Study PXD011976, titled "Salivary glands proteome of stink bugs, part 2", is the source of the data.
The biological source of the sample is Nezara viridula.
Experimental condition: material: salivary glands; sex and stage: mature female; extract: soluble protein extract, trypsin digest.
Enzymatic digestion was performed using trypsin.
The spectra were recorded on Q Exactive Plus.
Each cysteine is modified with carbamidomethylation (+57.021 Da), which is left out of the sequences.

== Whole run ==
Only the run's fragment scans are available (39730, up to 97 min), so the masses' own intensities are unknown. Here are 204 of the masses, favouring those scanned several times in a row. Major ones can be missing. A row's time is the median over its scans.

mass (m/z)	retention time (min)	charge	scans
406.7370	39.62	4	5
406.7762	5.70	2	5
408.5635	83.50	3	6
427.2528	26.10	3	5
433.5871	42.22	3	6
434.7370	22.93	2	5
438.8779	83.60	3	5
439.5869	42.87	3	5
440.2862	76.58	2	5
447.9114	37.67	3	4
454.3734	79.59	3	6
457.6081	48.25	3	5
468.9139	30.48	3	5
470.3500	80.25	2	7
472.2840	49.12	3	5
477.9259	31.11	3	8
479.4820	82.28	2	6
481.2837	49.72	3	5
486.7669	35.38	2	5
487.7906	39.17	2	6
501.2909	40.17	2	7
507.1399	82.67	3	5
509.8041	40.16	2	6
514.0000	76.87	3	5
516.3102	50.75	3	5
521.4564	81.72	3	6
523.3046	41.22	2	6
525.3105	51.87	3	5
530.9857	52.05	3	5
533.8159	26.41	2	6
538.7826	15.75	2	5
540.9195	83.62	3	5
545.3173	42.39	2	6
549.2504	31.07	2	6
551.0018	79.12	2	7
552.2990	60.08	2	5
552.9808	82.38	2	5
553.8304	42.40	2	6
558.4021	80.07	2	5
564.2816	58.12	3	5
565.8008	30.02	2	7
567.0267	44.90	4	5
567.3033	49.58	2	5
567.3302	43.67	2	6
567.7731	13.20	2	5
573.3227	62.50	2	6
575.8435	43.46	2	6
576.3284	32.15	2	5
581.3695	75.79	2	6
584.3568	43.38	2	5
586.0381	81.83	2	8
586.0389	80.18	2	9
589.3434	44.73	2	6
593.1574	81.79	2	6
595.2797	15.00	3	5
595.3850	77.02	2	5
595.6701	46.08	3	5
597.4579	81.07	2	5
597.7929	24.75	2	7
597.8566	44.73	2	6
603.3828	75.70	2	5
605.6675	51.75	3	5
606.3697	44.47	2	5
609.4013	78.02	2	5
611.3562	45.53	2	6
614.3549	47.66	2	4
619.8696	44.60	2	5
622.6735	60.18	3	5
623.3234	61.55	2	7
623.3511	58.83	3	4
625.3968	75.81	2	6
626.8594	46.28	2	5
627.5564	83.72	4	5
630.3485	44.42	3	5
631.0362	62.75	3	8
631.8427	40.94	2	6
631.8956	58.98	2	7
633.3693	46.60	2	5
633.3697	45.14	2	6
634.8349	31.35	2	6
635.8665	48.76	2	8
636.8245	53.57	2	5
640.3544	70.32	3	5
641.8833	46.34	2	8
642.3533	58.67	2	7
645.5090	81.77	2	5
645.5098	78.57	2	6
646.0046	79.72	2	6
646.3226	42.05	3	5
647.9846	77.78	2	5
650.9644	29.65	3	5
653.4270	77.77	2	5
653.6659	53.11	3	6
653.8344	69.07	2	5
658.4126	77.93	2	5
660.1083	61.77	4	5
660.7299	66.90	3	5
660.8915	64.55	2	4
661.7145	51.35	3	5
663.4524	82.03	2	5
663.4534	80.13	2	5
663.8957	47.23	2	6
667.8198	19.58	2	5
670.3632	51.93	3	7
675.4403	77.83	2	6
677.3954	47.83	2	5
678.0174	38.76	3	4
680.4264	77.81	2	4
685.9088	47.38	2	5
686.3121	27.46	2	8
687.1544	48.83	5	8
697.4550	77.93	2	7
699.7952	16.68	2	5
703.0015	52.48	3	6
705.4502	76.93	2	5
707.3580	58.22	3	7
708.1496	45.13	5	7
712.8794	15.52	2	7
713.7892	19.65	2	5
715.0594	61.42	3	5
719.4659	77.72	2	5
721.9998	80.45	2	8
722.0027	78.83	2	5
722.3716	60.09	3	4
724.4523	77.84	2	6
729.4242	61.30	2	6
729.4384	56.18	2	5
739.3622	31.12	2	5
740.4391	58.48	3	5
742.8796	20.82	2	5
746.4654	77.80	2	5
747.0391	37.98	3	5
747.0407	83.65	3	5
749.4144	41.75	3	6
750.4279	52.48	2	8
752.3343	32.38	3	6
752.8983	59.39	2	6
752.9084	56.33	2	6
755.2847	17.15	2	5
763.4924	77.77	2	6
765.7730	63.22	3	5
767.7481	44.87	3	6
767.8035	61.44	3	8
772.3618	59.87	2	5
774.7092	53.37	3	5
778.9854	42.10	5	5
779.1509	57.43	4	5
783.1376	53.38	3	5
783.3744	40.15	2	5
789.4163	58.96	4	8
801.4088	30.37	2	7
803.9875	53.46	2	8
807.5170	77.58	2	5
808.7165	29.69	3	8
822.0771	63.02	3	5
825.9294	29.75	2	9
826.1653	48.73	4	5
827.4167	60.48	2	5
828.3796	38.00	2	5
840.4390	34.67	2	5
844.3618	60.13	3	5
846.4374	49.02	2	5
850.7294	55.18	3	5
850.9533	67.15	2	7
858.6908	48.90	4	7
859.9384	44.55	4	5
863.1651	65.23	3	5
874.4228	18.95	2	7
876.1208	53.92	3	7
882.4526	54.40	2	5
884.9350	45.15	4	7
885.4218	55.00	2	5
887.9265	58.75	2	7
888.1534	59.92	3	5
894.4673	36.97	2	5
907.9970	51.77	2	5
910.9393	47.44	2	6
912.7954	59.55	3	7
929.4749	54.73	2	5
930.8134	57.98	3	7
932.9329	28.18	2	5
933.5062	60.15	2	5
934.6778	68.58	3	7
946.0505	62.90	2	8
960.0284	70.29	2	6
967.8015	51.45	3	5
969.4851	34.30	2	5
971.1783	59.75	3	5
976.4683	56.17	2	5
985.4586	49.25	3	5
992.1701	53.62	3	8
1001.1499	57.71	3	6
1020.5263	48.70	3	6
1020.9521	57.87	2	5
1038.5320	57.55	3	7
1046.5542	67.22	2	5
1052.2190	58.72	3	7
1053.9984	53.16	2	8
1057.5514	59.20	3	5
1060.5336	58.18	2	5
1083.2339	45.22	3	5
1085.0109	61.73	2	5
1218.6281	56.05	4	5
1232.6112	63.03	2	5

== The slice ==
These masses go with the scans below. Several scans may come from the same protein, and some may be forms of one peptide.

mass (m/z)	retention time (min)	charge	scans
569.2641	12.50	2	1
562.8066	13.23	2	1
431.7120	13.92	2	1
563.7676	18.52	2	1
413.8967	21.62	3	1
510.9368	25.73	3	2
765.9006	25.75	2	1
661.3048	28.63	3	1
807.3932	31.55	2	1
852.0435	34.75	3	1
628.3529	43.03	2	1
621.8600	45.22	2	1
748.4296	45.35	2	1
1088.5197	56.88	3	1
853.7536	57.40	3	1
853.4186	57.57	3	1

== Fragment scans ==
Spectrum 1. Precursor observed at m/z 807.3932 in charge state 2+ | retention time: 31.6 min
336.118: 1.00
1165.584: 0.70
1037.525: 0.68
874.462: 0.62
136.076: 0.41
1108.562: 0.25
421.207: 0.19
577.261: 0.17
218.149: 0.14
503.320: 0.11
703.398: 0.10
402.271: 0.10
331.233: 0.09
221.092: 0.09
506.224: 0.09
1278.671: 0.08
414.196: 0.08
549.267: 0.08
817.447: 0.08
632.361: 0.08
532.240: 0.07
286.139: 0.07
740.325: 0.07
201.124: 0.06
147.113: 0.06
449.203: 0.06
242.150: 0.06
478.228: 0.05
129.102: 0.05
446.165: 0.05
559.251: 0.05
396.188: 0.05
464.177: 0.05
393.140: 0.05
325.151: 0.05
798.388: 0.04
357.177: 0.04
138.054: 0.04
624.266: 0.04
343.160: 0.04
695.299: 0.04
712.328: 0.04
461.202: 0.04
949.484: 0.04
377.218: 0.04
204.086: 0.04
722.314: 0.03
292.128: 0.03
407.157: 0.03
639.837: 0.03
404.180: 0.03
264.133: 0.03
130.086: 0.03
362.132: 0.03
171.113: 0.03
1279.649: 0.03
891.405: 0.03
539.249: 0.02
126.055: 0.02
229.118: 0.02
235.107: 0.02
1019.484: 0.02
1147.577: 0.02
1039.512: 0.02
Assignment: YGDLGAYGNAETALAK
Probability correct: 99%
Alternative assignments: none
Marked peaks: y1 +K (147.11), y2 +A (218.15), y3 +L (331.23), y4 +A (402.27), y5 +T (503.32), y6 +E (632.36), y7 +A (703.40), y8 +N (817.45), y9 +G (874.46), y10 +Y (1037.53), y11 +A (1108.56), y12 +G (1165.58), y13 +L (1278.67), y13++ (639.84), b2 +YG (221.09), b3 +D (336.12), b4 +L (449.20), b5 +G (506.22), b6 +A (577.26), b7 +Y (740.33), y1-H2O (129.10), y1-NH3 (130.09), y2-NH3 (201.12), y12-H2O (1147.58), b6-H2O (559.25), b7-H2O (722.31), a4 (421.21), a5 (478.23), a6 (549.27), a7 (712.33), prec-H2O++ (798.39), int. LG (171.11), int. DL (229.12), int. AY (235.11), int. LGA (242.15), int. GDL (286.14), int. GAY (292.13), int. GDLG (343.16), int. DLGA (357.18), imm Y (136.08)

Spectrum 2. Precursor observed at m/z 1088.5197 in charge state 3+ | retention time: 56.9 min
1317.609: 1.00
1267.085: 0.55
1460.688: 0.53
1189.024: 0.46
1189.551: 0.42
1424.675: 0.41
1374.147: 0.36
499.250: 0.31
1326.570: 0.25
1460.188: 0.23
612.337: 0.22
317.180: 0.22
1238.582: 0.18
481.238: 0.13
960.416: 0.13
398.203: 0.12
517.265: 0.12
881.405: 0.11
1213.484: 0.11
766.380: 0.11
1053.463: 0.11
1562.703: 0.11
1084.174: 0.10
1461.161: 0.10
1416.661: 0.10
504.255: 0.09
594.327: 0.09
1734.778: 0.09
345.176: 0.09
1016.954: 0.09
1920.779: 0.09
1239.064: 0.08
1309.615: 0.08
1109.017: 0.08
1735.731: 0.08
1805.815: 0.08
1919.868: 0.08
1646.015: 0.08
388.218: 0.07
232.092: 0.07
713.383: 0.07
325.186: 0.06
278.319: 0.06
Assignment: SSGLATITGVCALLNAGDHVICGDDVYGGTNR
Probability correct: 99%
Alternative assignments: none
Marked peaks: y5 (504.26), y7 +VY (766.38), y8 +D (881.41), y10 +GD (1053.46), y11 +C (1213.48), y12 +I (1326.57), y14 +HV (1562.70), y16 +GD (1734.78), y17 +A (1805.82), y18 +N (1919.87), y18++ (960.42), y19++ +L (1016.95), y21++ +AL (1109.02), y22++ +C (1189.02), y23++ +V (1238.58), y24++ +G (1267.09), y25++ +T (1317.61), y26++ +I (1374.15), y27++ +T (1424.68), y28++ +A (1460.19), b3 +SSG (232.09), b4 +L (345.18), b6 +AT (517.27), b5-H2O (398.20), b6-H2O (499.25), b7-H2O (612.34), b8-H2O (713.38), a4 (317.18), y28++ iso1 (1460.69)

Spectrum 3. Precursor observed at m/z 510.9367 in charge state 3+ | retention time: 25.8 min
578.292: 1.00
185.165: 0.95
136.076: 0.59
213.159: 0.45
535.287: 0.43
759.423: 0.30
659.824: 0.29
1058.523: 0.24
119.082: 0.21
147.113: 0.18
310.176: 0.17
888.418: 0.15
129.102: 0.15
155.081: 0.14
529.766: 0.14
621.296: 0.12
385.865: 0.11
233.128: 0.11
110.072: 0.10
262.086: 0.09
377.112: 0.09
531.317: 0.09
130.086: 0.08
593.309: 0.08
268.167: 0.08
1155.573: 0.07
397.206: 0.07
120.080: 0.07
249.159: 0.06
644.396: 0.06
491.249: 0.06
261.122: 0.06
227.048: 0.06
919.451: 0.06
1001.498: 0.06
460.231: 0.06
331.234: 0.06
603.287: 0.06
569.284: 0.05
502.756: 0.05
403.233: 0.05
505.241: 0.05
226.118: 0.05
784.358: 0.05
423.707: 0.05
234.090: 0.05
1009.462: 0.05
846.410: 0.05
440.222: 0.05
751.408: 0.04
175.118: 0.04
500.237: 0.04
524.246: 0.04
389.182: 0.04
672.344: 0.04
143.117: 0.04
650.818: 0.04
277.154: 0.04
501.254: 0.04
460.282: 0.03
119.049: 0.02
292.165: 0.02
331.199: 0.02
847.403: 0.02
Assignment: VIYPGLESHPQYK
Probability correct: 90%
Alternative assignments: VLYPGLESHPQYK (confidence 10%)
The sequence fits with Ile and with Leu.
Marked peaks for the first candidate: y1 +K (147.11), y2 +Y (310.18), y4 +PQ (535.29), y5 +H (672.34), y7 +ES (888.42), y8 +L (1001.50), y8++ (501.25), y9 +G (1058.52), y9++ (529.77), y10 +P (1155.57), y10++ (578.29), y10+++ (385.87), y11++ +Y (659.82), b2 +VI (213.16), y1-H2O (129.10), y1-NH3 (130.09), y2-H2O (292.17), y10-H2O++ (569.28), y11-H2O++ (650.82), a2 (185.17), int. PG (155.08), int. PQ (226.12), int. YP-CO (233.13), int. IY-CO (249.16), int. YP (261.12), int. PGL (268.17), int. IY (277.15), int. PQY (389.18), int. PGLE (397.21), int. PGLESH (621.30), imm H (110.07), imm Y (136.08)

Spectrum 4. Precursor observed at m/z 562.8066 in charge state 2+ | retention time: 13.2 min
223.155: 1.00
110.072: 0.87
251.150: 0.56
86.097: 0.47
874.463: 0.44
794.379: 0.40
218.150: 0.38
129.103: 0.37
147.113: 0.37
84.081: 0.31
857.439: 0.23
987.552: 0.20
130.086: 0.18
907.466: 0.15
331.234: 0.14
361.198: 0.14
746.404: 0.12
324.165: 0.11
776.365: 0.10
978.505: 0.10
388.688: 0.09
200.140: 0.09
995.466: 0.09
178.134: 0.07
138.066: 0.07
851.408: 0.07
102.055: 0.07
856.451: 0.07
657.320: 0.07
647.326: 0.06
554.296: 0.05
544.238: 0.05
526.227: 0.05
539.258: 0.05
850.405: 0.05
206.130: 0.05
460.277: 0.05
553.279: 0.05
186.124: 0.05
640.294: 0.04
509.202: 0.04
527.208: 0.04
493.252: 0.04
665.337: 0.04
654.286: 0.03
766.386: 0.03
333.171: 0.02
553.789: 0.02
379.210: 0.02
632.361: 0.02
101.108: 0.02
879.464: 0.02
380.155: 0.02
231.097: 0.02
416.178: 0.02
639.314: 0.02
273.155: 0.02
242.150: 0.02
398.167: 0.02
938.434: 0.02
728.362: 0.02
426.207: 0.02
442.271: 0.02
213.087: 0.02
Assignment: HIQNATEIAK
Probability correct: 99%
Alternative assignments: none
Marked peaks: y1 +K (147.11), y2 +A (218.15), y3 +I (331.23), y4 +E (460.28), y6 +AT (632.36), y7 +N (746.40), y8 +Q (874.46), y9 +I (987.55), b2 +HI (251.15), b3 +Q (379.21), b4 +N (493.25), b6 +AT (665.34), b6++ (333.17), b7 +E (794.38), b8 +I (907.47), b9 +A (978.51), y1-H2O (129.10), y1-NH3 (130.09), y2-H2O (200.14), y4-H2O (442.27), y8-H2O (856.45), y8-NH3 (857.44), b3-H2O (361.20), b6-H2O (647.33), b6-H2O++ (324.17), b7-H2O (776.37), b7-H2O++ (388.69), a2 (223.16), a7 (766.39), a8 (879.46), prec-NH3++ (554.30), int. TE-H2O (213.09), int. TE (231.10), int. IQ (242.15), int. NATE (416.18), imm K-NH3 (84.08), imm L/I (86.10), imm K (101.11), imm E (102.06), imm H (110.07)
Another precursor seems to contribute: KGSPVDYSGGR (2+), giving b2 (186.12), b3 (273.16), y5 (539.26), y6 (654.29), y8 (850.41)

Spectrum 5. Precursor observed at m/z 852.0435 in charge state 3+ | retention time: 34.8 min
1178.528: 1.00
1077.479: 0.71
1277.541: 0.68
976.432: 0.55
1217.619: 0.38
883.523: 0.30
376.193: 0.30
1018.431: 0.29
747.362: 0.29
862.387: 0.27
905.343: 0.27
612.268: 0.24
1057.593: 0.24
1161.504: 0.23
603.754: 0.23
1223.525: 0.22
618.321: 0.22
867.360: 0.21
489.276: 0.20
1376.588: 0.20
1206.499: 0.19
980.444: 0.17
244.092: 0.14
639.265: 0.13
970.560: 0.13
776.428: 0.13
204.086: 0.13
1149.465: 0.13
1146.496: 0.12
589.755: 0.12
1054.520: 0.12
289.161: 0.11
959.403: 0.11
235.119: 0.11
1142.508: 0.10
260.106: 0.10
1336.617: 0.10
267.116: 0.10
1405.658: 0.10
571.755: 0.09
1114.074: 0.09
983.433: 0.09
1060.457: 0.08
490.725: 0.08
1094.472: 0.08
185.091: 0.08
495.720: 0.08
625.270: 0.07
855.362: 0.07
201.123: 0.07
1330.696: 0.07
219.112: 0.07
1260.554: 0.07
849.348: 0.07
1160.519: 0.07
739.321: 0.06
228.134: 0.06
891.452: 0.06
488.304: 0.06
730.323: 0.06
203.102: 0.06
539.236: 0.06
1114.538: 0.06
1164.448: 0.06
Assignment: YMN(+0.98)GHSDVIMGAVTTNDEELSNR
Probability correct: 90%
Alternative assignments: none
Marked peaks: y2 +NR (289.16), y3 +S (376.19), y4 +L (489.28), y5 +E (618.32), y6 +E (747.36), y7 +D (862.39), y8 +N (976.43), y9 +T (1077.48), y9++ (539.24), y10 +T (1178.53), y13 +GAV (1405.66), b8 (905.34), b9 +I (1018.43), b10 +M (1149.47), b11 +G (1206.50), b11++ (603.75), b12 +A (1277.54), b12++ (639.27), b13 +V (1376.59), b14++ +T (739.32), y6-NH3 (730.32), y8-NH3 (959.40), y9-NH3 (1060.46), y10-H2O (1160.52), y10-NH3 (1161.50), y11-NH3 (1260.55), a2 (267.12), int. TT-H2O (185.09), int. VT (201.12), int. TT (203.10), int. GAV (228.13), int. MGA (260.11)

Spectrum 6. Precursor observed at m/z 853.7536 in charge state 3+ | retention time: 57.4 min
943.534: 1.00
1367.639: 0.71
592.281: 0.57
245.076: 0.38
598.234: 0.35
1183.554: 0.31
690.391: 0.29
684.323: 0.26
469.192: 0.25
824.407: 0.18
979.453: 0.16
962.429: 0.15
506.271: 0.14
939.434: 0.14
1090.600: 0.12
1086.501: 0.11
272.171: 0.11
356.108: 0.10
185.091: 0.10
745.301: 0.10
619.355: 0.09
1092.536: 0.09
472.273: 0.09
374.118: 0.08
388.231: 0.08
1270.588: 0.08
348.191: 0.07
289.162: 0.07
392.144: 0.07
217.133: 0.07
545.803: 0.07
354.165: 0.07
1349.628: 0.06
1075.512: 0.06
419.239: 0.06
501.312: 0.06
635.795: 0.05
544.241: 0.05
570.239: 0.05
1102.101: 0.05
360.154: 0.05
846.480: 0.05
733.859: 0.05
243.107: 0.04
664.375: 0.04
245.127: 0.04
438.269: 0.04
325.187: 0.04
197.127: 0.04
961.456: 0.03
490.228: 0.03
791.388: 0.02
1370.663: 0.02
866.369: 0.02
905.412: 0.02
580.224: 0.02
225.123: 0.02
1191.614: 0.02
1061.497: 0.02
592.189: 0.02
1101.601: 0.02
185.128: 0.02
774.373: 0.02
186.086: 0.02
Assignment: IAYIENSMGLVPSPFDCYLVNR as its M+1 isotope
Probability correct: 99%
Alternative assignments: none
Marked peaks: y2 +NR (289.16), y3 +V (388.23), y4 +L (501.31), y5 +Y (664.38), y6 +C (824.41), y7 +D (939.43), y8 +F (1086.50), y9 +P (1183.55), y9++ (592.28), y10 +S (1270.59), y10++ (635.80), y11 +P (1367.64), y11++ (684.32), y12++ +V (733.86), b2 +IA (185.13), b3 +Y (348.19), b7 (791.39), b9 +MG (979.45), b10 +L (1092.54), b11 +V (1191.61), y11-H2O (1349.63), b7-NH3 (774.37), b8-NH3 (905.41), b9-NH3 (962.43), b10-NH3 (1075.51), int. PS (185.09), int. VP (197.13), int. PF-CO (217.13), int. PF (245.13), int. PFD (360.15), int. PSPFD (544.24)

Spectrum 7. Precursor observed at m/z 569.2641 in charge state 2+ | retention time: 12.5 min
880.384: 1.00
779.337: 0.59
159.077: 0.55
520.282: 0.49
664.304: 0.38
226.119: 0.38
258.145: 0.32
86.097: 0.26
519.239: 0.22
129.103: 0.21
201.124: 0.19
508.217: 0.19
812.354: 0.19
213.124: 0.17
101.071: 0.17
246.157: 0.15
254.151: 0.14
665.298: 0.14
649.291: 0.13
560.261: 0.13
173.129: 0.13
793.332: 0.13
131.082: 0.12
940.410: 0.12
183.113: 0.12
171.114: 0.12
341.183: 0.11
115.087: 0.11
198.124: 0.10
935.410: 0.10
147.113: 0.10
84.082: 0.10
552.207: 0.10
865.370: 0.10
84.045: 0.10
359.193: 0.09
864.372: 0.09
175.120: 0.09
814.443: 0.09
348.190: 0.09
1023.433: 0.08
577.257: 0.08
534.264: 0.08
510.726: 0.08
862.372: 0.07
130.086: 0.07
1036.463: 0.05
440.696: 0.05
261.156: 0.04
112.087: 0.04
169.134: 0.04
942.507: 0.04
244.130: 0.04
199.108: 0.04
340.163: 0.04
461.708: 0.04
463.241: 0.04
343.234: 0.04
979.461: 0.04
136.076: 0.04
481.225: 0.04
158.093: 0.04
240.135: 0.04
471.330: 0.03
Assignment: TGVTN(+0.98)GVCSNK
Probability correct: 98%
Alternative assignments: none
Marked peaks: y1 +K (147.11), y2 +N (261.16), y3 +S (348.19), y4 +C (508.22), y6 +GV (664.30), y7 +N(+0.98) (779.34), y8 +T (880.38), y8++ (440.70), y9 +V (979.46), b2 +TG (159.08), b3 +V (258.15), b4 +T (359.19), y1-H2O (129.10), y1-NH3 (130.09), y2-NH3 (244.13), y8-H2O (862.37), y9-H2O++ (481.23), b3-H2O (240.14), b4-H2O (341.18), a2 (131.08), prec-H2O++ (560.26), int. VT-CO (173.13), int. VT-H2O (183.11), int. VT (201.12), imm K-NH3 (84.08)

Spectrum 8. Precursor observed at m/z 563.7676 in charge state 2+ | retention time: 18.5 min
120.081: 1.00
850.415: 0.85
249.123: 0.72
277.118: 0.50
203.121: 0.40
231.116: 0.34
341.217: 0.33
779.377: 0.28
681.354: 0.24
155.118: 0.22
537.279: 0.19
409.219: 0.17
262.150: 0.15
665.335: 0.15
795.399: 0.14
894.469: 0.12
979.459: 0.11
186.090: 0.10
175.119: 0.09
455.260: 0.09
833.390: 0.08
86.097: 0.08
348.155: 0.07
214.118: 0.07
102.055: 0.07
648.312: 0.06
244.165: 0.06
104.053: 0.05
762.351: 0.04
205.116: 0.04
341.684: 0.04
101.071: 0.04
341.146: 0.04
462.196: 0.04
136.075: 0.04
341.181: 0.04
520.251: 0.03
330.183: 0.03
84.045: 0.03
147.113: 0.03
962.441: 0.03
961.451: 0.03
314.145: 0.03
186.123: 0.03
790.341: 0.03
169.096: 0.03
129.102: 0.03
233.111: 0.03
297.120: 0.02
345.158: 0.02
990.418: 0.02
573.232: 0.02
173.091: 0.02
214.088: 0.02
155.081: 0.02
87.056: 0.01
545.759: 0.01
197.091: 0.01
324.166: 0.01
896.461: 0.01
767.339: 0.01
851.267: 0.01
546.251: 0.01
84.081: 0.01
Assignment: FEANQQFSR
Probability correct: 99%
Alternative assignments: none
Marked peaks: y1 +R (175.12), y2 +S (262.15), y3 +F (409.22), y4 +Q (537.28), y5 +Q (665.34), y6 +N (779.38), y7 +A (850.42), y8 +E (979.46), b2 +FE (277.12), b3 +A (348.16), b4 +N (462.20), y4-NH3 (520.25), y5-NH3 (648.31), y5-H2O++ (324.17), y6-NH3 (762.35), y7-NH3 (833.39), y8-H2O (961.45), b5-NH3 (573.23), a2 (249.12), int. ANQ (314.15), imm E-H2O (84.05), imm N (87.06), imm Q (101.07), imm E (102.06), imm F (120.08)
Another precursor seems to contribute: VMVNPENPPK (2+), giving y1 (147.11), b2 (231.12), y2 (244.17), b3 (330.18), y3 (341.22), y4 (455.26), y6 (681.35), y7 (795.40), y8 (894.47)

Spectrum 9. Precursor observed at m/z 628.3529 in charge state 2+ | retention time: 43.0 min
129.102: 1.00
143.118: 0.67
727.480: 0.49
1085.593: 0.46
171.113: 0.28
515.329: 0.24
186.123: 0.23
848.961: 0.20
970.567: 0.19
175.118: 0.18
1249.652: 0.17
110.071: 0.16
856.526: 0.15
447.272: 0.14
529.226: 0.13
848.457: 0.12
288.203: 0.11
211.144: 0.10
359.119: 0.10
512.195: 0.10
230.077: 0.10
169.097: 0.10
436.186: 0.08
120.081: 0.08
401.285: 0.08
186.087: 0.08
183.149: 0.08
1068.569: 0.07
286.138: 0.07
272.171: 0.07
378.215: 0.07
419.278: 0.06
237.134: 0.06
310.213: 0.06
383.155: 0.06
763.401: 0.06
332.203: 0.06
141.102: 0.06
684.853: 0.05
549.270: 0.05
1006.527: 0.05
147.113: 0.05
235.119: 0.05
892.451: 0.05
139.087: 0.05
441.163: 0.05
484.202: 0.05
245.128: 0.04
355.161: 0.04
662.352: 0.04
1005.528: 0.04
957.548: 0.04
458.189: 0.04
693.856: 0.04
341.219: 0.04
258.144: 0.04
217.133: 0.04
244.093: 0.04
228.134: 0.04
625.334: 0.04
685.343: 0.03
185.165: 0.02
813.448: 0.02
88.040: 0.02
Assignment: AVDNEVLNILR
Probability correct: 99%
Alternative assignments: none
Marked peaks: y1 +R (175.12), y2 +L (288.20), y3 +I (401.29), y4 +N (515.33), y6 +VL (727.48), y7 +E (856.53), y8 +N (970.57), y9 +D (1085.59), b2 +AV (171.11), b3 +D (286.14), b5 +NE (529.23), y9-NH3 (1068.57), b4-NH3 (383.16), b5-NH3 (512.20), a2 (143.12), a3 (258.14), int. LN (228.13), int. DN (230.08), int. NE (244.09), int. LNI (341.22), int. DNE (359.12), int. VDNE (458.19), imm D (88.04)

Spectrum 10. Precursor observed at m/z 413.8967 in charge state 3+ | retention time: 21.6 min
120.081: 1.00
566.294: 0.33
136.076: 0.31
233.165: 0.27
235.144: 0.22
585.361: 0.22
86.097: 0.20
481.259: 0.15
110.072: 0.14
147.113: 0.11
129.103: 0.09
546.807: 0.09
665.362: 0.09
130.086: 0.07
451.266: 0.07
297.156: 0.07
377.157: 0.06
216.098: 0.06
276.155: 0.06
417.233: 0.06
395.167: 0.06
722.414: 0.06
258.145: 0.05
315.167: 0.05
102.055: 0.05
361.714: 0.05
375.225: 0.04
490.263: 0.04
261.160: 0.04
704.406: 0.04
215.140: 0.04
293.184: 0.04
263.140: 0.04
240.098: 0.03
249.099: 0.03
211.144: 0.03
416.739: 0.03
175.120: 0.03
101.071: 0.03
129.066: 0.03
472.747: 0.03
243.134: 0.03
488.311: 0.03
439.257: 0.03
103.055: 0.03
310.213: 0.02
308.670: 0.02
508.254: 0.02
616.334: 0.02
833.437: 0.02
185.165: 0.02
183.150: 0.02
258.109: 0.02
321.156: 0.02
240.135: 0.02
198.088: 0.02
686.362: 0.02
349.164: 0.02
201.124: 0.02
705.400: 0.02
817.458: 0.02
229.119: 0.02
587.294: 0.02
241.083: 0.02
Assignment: FLEQHPLVEK
Probability correct: 99%
Alternative assignments: none
Marked peaks: y1 +K (147.11), y2 +E (276.16), y3 +V (375.23), y4 +L (488.31), y5 +P (585.36), y5++ (293.18), y6 +H (722.41), y6++ (361.71), y8++ +EQ (490.26), y9++ +L (546.81), b2 +FL (261.16), y1-H2O (129.10), y1-NH3 (130.09), y2-H2O (258.15), y6-H2O (704.41), y6-NH3 (705.40), y7-H2O++ (416.74), y7-NH3++ (417.23), y8-H2O++ (481.26), a2 (233.17), int. PL-CO (183.15), int. VE-CO (201.12), int. PL (211.14), int. LE-CO (215.14), int. VE (229.12), int. EQ-H2O (240.10), int. LE (243.13), int. EQ (258.11), int. PLV (310.21), int. EQH-H2O (377.16), int. EQH (395.17), int. PLVE (439.26), int. LEQH (508.25), imm L/I (86.10), imm Q (101.07), imm E (102.06), imm H (110.07), imm F (120.08)

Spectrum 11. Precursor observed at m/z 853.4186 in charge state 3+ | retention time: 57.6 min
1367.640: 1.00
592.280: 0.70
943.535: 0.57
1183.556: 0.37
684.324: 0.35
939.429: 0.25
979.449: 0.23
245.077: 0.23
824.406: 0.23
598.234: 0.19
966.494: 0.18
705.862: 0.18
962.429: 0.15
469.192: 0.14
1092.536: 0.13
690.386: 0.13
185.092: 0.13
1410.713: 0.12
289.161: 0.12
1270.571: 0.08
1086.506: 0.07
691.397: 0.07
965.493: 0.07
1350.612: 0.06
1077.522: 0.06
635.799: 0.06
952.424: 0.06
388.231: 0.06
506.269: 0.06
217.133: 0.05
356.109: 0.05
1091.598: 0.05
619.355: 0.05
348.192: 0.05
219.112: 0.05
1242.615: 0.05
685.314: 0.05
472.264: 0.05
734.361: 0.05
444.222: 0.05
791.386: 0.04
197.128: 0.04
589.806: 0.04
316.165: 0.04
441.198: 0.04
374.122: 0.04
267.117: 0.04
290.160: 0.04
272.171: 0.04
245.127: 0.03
Assignment: IAYIENSMGLVPSPFDCYLVNR
Probability correct: 99%
Alternative assignments: none
Marked peaks: y2 +NR (289.16), y3 +V (388.23), y6 +CYL (824.41), y7 +D (939.43), y8 +F (1086.51), y9 +P (1183.56), y9++ (592.28), y10 +S (1270.57), y10++ (635.80), y11 +P (1367.64), y11++ (684.32), b3 +IAY (348.19), b7 (791.39), b9 +MG (979.45), b10 +L (1092.54), y11-NH3 (1350.61), b9-NH3 (962.43), int. PS (185.09), int. VP (197.13), int. PF-CO (217.13), int. PF (245.13)

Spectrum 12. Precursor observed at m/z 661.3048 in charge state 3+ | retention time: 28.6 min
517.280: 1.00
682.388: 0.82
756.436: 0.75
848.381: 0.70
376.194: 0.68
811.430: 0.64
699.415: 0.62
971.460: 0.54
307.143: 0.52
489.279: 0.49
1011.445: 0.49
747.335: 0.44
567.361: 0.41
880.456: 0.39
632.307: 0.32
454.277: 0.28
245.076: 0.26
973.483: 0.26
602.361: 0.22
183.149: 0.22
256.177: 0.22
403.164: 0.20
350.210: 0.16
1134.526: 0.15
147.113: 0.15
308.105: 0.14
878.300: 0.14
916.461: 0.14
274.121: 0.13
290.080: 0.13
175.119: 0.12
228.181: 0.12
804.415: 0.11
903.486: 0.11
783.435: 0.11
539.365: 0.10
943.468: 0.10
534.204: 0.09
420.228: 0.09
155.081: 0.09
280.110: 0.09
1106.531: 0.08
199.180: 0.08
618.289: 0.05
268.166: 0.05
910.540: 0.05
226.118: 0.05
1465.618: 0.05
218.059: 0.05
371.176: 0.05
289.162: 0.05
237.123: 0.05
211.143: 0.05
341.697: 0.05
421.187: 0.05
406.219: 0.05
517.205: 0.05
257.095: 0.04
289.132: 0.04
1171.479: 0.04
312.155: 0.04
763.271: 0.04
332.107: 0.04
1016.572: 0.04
Assignment: RVPTIDECYTDDPICK
Probability correct: 99%
Alternative assignments: none
Marked peaks: y1 +K (147.11), y2 +C (307.14), y3 +I (420.23), y4 +P (517.28), y5 +D (632.31), y6 +D (747.34), y7 +T (848.38), y8 +Y (1011.45), y9 +C (1171.48), b2 +RV (256.18), b4 +PT (454.28), b5 +I (567.36), b6 +D (682.39), b6++ (341.70), b7 +E (811.43), b7++ (406.22), b8 +C (971.46), b9 +Y (1134.53), b10++ +T (618.29), b12 +DD (1465.62), y2-H2O (289.13), a2 (228.18), a5 (539.37), a7 (783.44), a8 (943.47), a9 (1106.53), int. PI-CO (183.15), int. PI (211.14), int. DE (245.08), int. IC (274.12), int. EC (290.08), int. TDD (332.11), int. PIC (371.18)

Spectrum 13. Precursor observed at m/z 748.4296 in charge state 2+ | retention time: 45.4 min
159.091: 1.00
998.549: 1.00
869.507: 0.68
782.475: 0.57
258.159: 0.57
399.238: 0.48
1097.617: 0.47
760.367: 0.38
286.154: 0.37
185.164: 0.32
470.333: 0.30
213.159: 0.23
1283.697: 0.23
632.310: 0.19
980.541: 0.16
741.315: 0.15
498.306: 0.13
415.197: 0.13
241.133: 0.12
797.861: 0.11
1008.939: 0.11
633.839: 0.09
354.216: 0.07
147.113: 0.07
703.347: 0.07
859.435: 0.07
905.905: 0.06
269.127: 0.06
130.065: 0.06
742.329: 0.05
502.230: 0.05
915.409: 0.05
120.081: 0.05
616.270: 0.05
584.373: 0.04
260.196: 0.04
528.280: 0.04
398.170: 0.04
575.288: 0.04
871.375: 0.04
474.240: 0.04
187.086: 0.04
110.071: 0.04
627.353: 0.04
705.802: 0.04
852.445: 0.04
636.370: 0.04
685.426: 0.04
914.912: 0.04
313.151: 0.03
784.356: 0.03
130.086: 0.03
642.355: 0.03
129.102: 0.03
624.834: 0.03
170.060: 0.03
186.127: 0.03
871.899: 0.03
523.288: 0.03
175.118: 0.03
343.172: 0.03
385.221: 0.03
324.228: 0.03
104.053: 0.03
Assignment: LVWVESPTNPLLK
Probability correct: 99%
Alternative assignments: none
Marked peaks: y1 +K (147.11), y2 +L (260.20), y4 +PL (470.33), y5 +N (584.37), y6 +T (685.43), y7 +P (782.48), y8 +S (869.51), y9 +E (998.55), y10 +V (1097.62), y11 +W (1283.70), y11++ (642.36), b2 +LV (213.16), b3 +W (399.24), b4 +V (498.31), b5 +E (627.35), y1-H2O (129.10), y1-NH3 (130.09), y9-H2O (980.54), y11-NH3++ (633.84), a2 (185.16), int. VW-CO (258.16), int. VW (286.15), int. PTN (313.15), int. PLL (324.23), int. VWV (385.22), int. WVE (415.20), int. WVES (502.23), int. PTNPL (523.29), int. PTNPLL (636.37), imm W (159.09)

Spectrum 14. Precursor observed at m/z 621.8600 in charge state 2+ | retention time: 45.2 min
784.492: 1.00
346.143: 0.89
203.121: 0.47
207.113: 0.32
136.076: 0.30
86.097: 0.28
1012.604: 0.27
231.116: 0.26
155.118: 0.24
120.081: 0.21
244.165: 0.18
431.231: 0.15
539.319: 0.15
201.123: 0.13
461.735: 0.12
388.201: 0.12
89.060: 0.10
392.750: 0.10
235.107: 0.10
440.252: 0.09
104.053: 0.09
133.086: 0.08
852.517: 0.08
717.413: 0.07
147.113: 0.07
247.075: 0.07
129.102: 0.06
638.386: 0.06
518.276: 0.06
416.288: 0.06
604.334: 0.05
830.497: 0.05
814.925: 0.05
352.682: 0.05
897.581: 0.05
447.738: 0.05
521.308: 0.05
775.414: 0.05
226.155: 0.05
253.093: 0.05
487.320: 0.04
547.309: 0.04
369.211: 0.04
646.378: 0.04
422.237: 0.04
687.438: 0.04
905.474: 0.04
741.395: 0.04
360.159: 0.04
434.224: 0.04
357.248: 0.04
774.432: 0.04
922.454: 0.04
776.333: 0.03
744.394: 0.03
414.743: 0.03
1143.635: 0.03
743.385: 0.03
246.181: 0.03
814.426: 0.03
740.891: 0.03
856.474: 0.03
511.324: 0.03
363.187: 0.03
Assignment: VMDIPSIAAVVK
Probability correct: 99%
Alternative assignments: none
Marked peaks: y1 +K (147.11), y2 +V (246.18), y4 +AV (416.29), y5 +A (487.32), y7 +SI (687.44), y8 +P (784.49), y8++ (392.75), y9 +I (897.58), y10 +D (1012.60), y11 +M (1143.64), b2 +VM (231.12), b3 +D (346.14), y1-H2O (129.10), a2 (203.12), int. SI (201.12), int. MD (247.08), int. MDI (360.16), int. PSIA (369.21), int. PSIAA (440.25), int. PSIAAV (539.32), imm L/I (86.10), imm M (104.05)

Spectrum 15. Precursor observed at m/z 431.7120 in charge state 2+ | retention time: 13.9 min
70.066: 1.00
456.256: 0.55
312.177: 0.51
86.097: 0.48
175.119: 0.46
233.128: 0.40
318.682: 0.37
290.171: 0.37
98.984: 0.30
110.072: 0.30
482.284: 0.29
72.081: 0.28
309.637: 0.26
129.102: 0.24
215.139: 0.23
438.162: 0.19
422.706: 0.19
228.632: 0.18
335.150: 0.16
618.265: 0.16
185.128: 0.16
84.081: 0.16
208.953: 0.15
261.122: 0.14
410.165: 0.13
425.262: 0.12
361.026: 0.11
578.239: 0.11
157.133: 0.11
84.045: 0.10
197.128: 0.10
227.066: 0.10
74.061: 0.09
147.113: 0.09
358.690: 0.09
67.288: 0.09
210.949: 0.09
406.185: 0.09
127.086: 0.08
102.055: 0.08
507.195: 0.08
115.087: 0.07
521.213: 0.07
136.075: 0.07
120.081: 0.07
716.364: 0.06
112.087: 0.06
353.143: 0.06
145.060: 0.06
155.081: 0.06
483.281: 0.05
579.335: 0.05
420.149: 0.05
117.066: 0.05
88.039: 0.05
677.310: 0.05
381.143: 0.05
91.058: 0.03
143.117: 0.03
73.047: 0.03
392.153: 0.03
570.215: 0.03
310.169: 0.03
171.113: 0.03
Assignment: (-17.03)-QDGPGLHR
Probability correct: 99%
Alternative assignments: none
Marked peaks: y1 +R (175.12), y2 +H (312.18), y3 +L (425.26), y4 +G (482.28), y5 +P (579.34), y5++ (290.17), y6++ +G (318.68), b2 +(-17.03)-QD (227.07), b4 +GP (381.14), b5 +G (438.16), y6-NH3++ (310.17), b5-H2O (420.15), a1 (84.05), a4 (353.14), a5 (410.17), prec-H2O++ (422.71), int. GP-CO (127.09), int. GL-CO (143.12), int. GP (155.08), int. GL (171.11), imm P (70.07), imm L/I (86.10), imm D (88.04), imm H (110.07), imm R-NH3 (112.09)

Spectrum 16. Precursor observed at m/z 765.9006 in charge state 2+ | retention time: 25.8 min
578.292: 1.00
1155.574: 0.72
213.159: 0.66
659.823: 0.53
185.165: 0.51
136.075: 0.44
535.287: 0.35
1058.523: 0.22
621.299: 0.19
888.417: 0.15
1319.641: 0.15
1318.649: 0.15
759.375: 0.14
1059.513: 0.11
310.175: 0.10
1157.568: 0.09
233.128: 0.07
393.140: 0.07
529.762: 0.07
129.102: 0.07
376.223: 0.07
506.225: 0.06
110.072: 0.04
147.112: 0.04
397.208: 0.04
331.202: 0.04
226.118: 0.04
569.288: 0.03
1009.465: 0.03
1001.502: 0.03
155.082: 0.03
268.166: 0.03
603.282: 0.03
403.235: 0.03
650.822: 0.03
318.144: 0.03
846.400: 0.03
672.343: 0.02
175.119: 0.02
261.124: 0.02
The same neutral mass as scan 3, in a different charge state and at about the same time. Recurring here: that scan's y5, y7, y8, y9, y9++, y10, y10++ and y11++.
Assignment: VIYPGLESHPQYK
Probability correct: 90%
Alternative assignments: VLYPGLESHPQYK (confidence 10%)
The sequence fits with Ile and with Leu.
Marked peaks for the first candidate: y1 +K (147.11), y2 +Y (310.18), y4 +PQ (535.29), y5 +H (672.34), y6 +S (759.38), y7 +E (888.42), y8 +L (1001.50), y9 +G (1058.52), y9++ (529.76), y10 +P (1155.57), y10++ (578.29), y11 +Y (1318.65), y11++ (659.82), b2 +VI (213.16), b3 +Y (376.22), y1-H2O (129.10), y10-H2O++ (569.29), y11-H2O++ (650.82), a2 (185.17), int. PG (155.08), int. PQ (226.12), int. YP-CO (233.13), int. YP (261.12), int. PGL (268.17), int. YPG (318.14), int. PGLE (397.21), int. PGLESH (621.30), imm H (110.07), imm Y (136.08), y11 iso1 (1319.64)

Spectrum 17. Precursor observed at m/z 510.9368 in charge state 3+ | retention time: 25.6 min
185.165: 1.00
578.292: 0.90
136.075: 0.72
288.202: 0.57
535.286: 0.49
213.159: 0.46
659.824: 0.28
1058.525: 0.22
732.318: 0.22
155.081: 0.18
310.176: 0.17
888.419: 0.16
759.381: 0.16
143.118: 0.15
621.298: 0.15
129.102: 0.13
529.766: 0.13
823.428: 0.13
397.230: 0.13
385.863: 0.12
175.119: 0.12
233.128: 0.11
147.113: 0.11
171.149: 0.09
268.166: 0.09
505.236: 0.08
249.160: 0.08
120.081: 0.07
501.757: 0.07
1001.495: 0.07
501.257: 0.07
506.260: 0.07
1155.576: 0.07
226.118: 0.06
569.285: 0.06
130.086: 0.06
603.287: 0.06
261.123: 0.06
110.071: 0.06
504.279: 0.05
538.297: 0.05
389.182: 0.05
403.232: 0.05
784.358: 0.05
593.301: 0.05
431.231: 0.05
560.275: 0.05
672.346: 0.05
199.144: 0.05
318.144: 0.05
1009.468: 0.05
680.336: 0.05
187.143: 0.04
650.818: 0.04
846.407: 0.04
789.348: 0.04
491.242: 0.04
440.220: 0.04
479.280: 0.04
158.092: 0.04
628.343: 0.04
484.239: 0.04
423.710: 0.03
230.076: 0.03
The same precursor as scan 3 and at about the same time. The peaks in common include that scan's y8, y8++, y9, y9++, y10, y10++, y10+++ and y11++.
Assignment: VIYPGLESHPQYK
Probability correct: 90%
Alternative assignments: VLYPGLESHPQYK (confidence 10%)
The sequence fits with Ile and with Leu.
Marked peaks for the first candidate: y1 +K (147.11), y2 +Y (310.18), y4 +PQ (535.29), y5 +H (672.35), y6 +S (759.38), y7 +E (888.42), y8 +L (1001.50), y8++ (501.26), y9 +G (1058.53), y9++ (529.77), y10 +P (1155.58), y10++ (578.29), y10+++ (385.86), y11++ +Y (659.82), y11+++ (440.22), b2 +VI (213.16), y1-H2O (129.10), y1-NH3 (130.09), y10-H2O++ (569.29), y11-H2O++ (650.82), a2 (185.17), int. PG (155.08), int. PQ (226.12), int. YP-CO (233.13), int. YP (261.12), int. PGL (268.17), int. YPG (318.14), int. PQY (389.18), int. IYPG (431.23), int. PGLES (484.24), int. PGLESH (621.30), imm H (110.07), imm Y (136.08), y8++ iso1 (501.76)

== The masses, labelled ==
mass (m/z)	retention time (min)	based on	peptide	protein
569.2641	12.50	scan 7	TGVTN(+0.98)GVCSNK	cystathionine gamma-lyase (A0A9P0MTD3)
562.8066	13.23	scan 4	HIQNATEIAK	cystathionine gamma-lyase (A0A9P0MTD3)
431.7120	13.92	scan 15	(-17.03)-QDGPGLHR	cystathionine gamma-lyase (A0A9P0MTD3)
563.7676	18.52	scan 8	FEANQQFSR	NADH dehydrogenase [ubiquinone] 1 beta subcomplex subunit 10 (A0A9P0MRR2)
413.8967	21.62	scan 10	FLEQHPLVEK	cystathionine gamma-lyase (A0A9P0MTD3)
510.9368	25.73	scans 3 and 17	VIYPGLESHPQYK	cystathionine gamma-lyase (A0A9P0MTD3)
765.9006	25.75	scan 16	VIYPGLESHPQYK	cystathionine gamma-lyase (A0A9P0MTD3)
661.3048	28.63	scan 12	RVPTIDECYTDDPICK	NADH dehydrogenase [ubiquinone] 1 beta subcomplex subunit 10 (A0A9P0MRR2)
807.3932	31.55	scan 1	YGDLGAYGNAETALAK	NADH dehydrogenase [ubiquinone] 1 beta subcomplex subunit 10 (A0A9P0MRR2)
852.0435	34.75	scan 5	YMN(+0.98)GHSDVIMGAVTTNDEELSNR	cystathionine gamma-lyase (A0A9P0MTD3)
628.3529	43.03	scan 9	AVDNEVLNILR	NADH dehydrogenase [ubiquinone] 1 beta subcomplex subunit 10 (A0A9P0MRR2)
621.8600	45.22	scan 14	VMDIPSIAAVVK	cystathionine gamma-lyase (A0A9P0MTD3)
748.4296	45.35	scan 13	LVWVESPTNPLLK	cystathionine gamma-lyase (A0A9P0MTD3)
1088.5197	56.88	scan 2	SSGLATITGVCALLNAGDHVICGDDVYGGTNR	cystathionine gamma-lyase (A0A9P0MTD3)
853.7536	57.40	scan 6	IAYIENSMGLVPSPFDCYLVNR as its M+1 isotope	cystathionine gamma-lyase (A0A9P0MTD3)
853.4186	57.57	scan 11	IAYIENSMGLVPSPFDCYLVNR	cystathionine gamma-lyase (A0A9P0MTD3)

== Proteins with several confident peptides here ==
- Scans 1, 8, 9 and 12: 4 peptides of NADH dehydrogenase [ubiquinone] 1 beta subcomplex subunit 10 (NEZAVI_LOCUS9912, A0A9P0MRR2). These scans cover residues 51-75, 78-88 and 124-139 of its 166 residues.
- Scans 2, 3, 4, 5, 6, 7, 10, 11, 13, 14, 15, 16 and 17: 10 peptides of cystathionine gamma-lyase (NEZAVI_LOCUS14391, A0A9P0MTD3). These scans cover residues 2-12, 61-68, 100-131, 165-189, 226-270 and 282-314 of its 414 residues.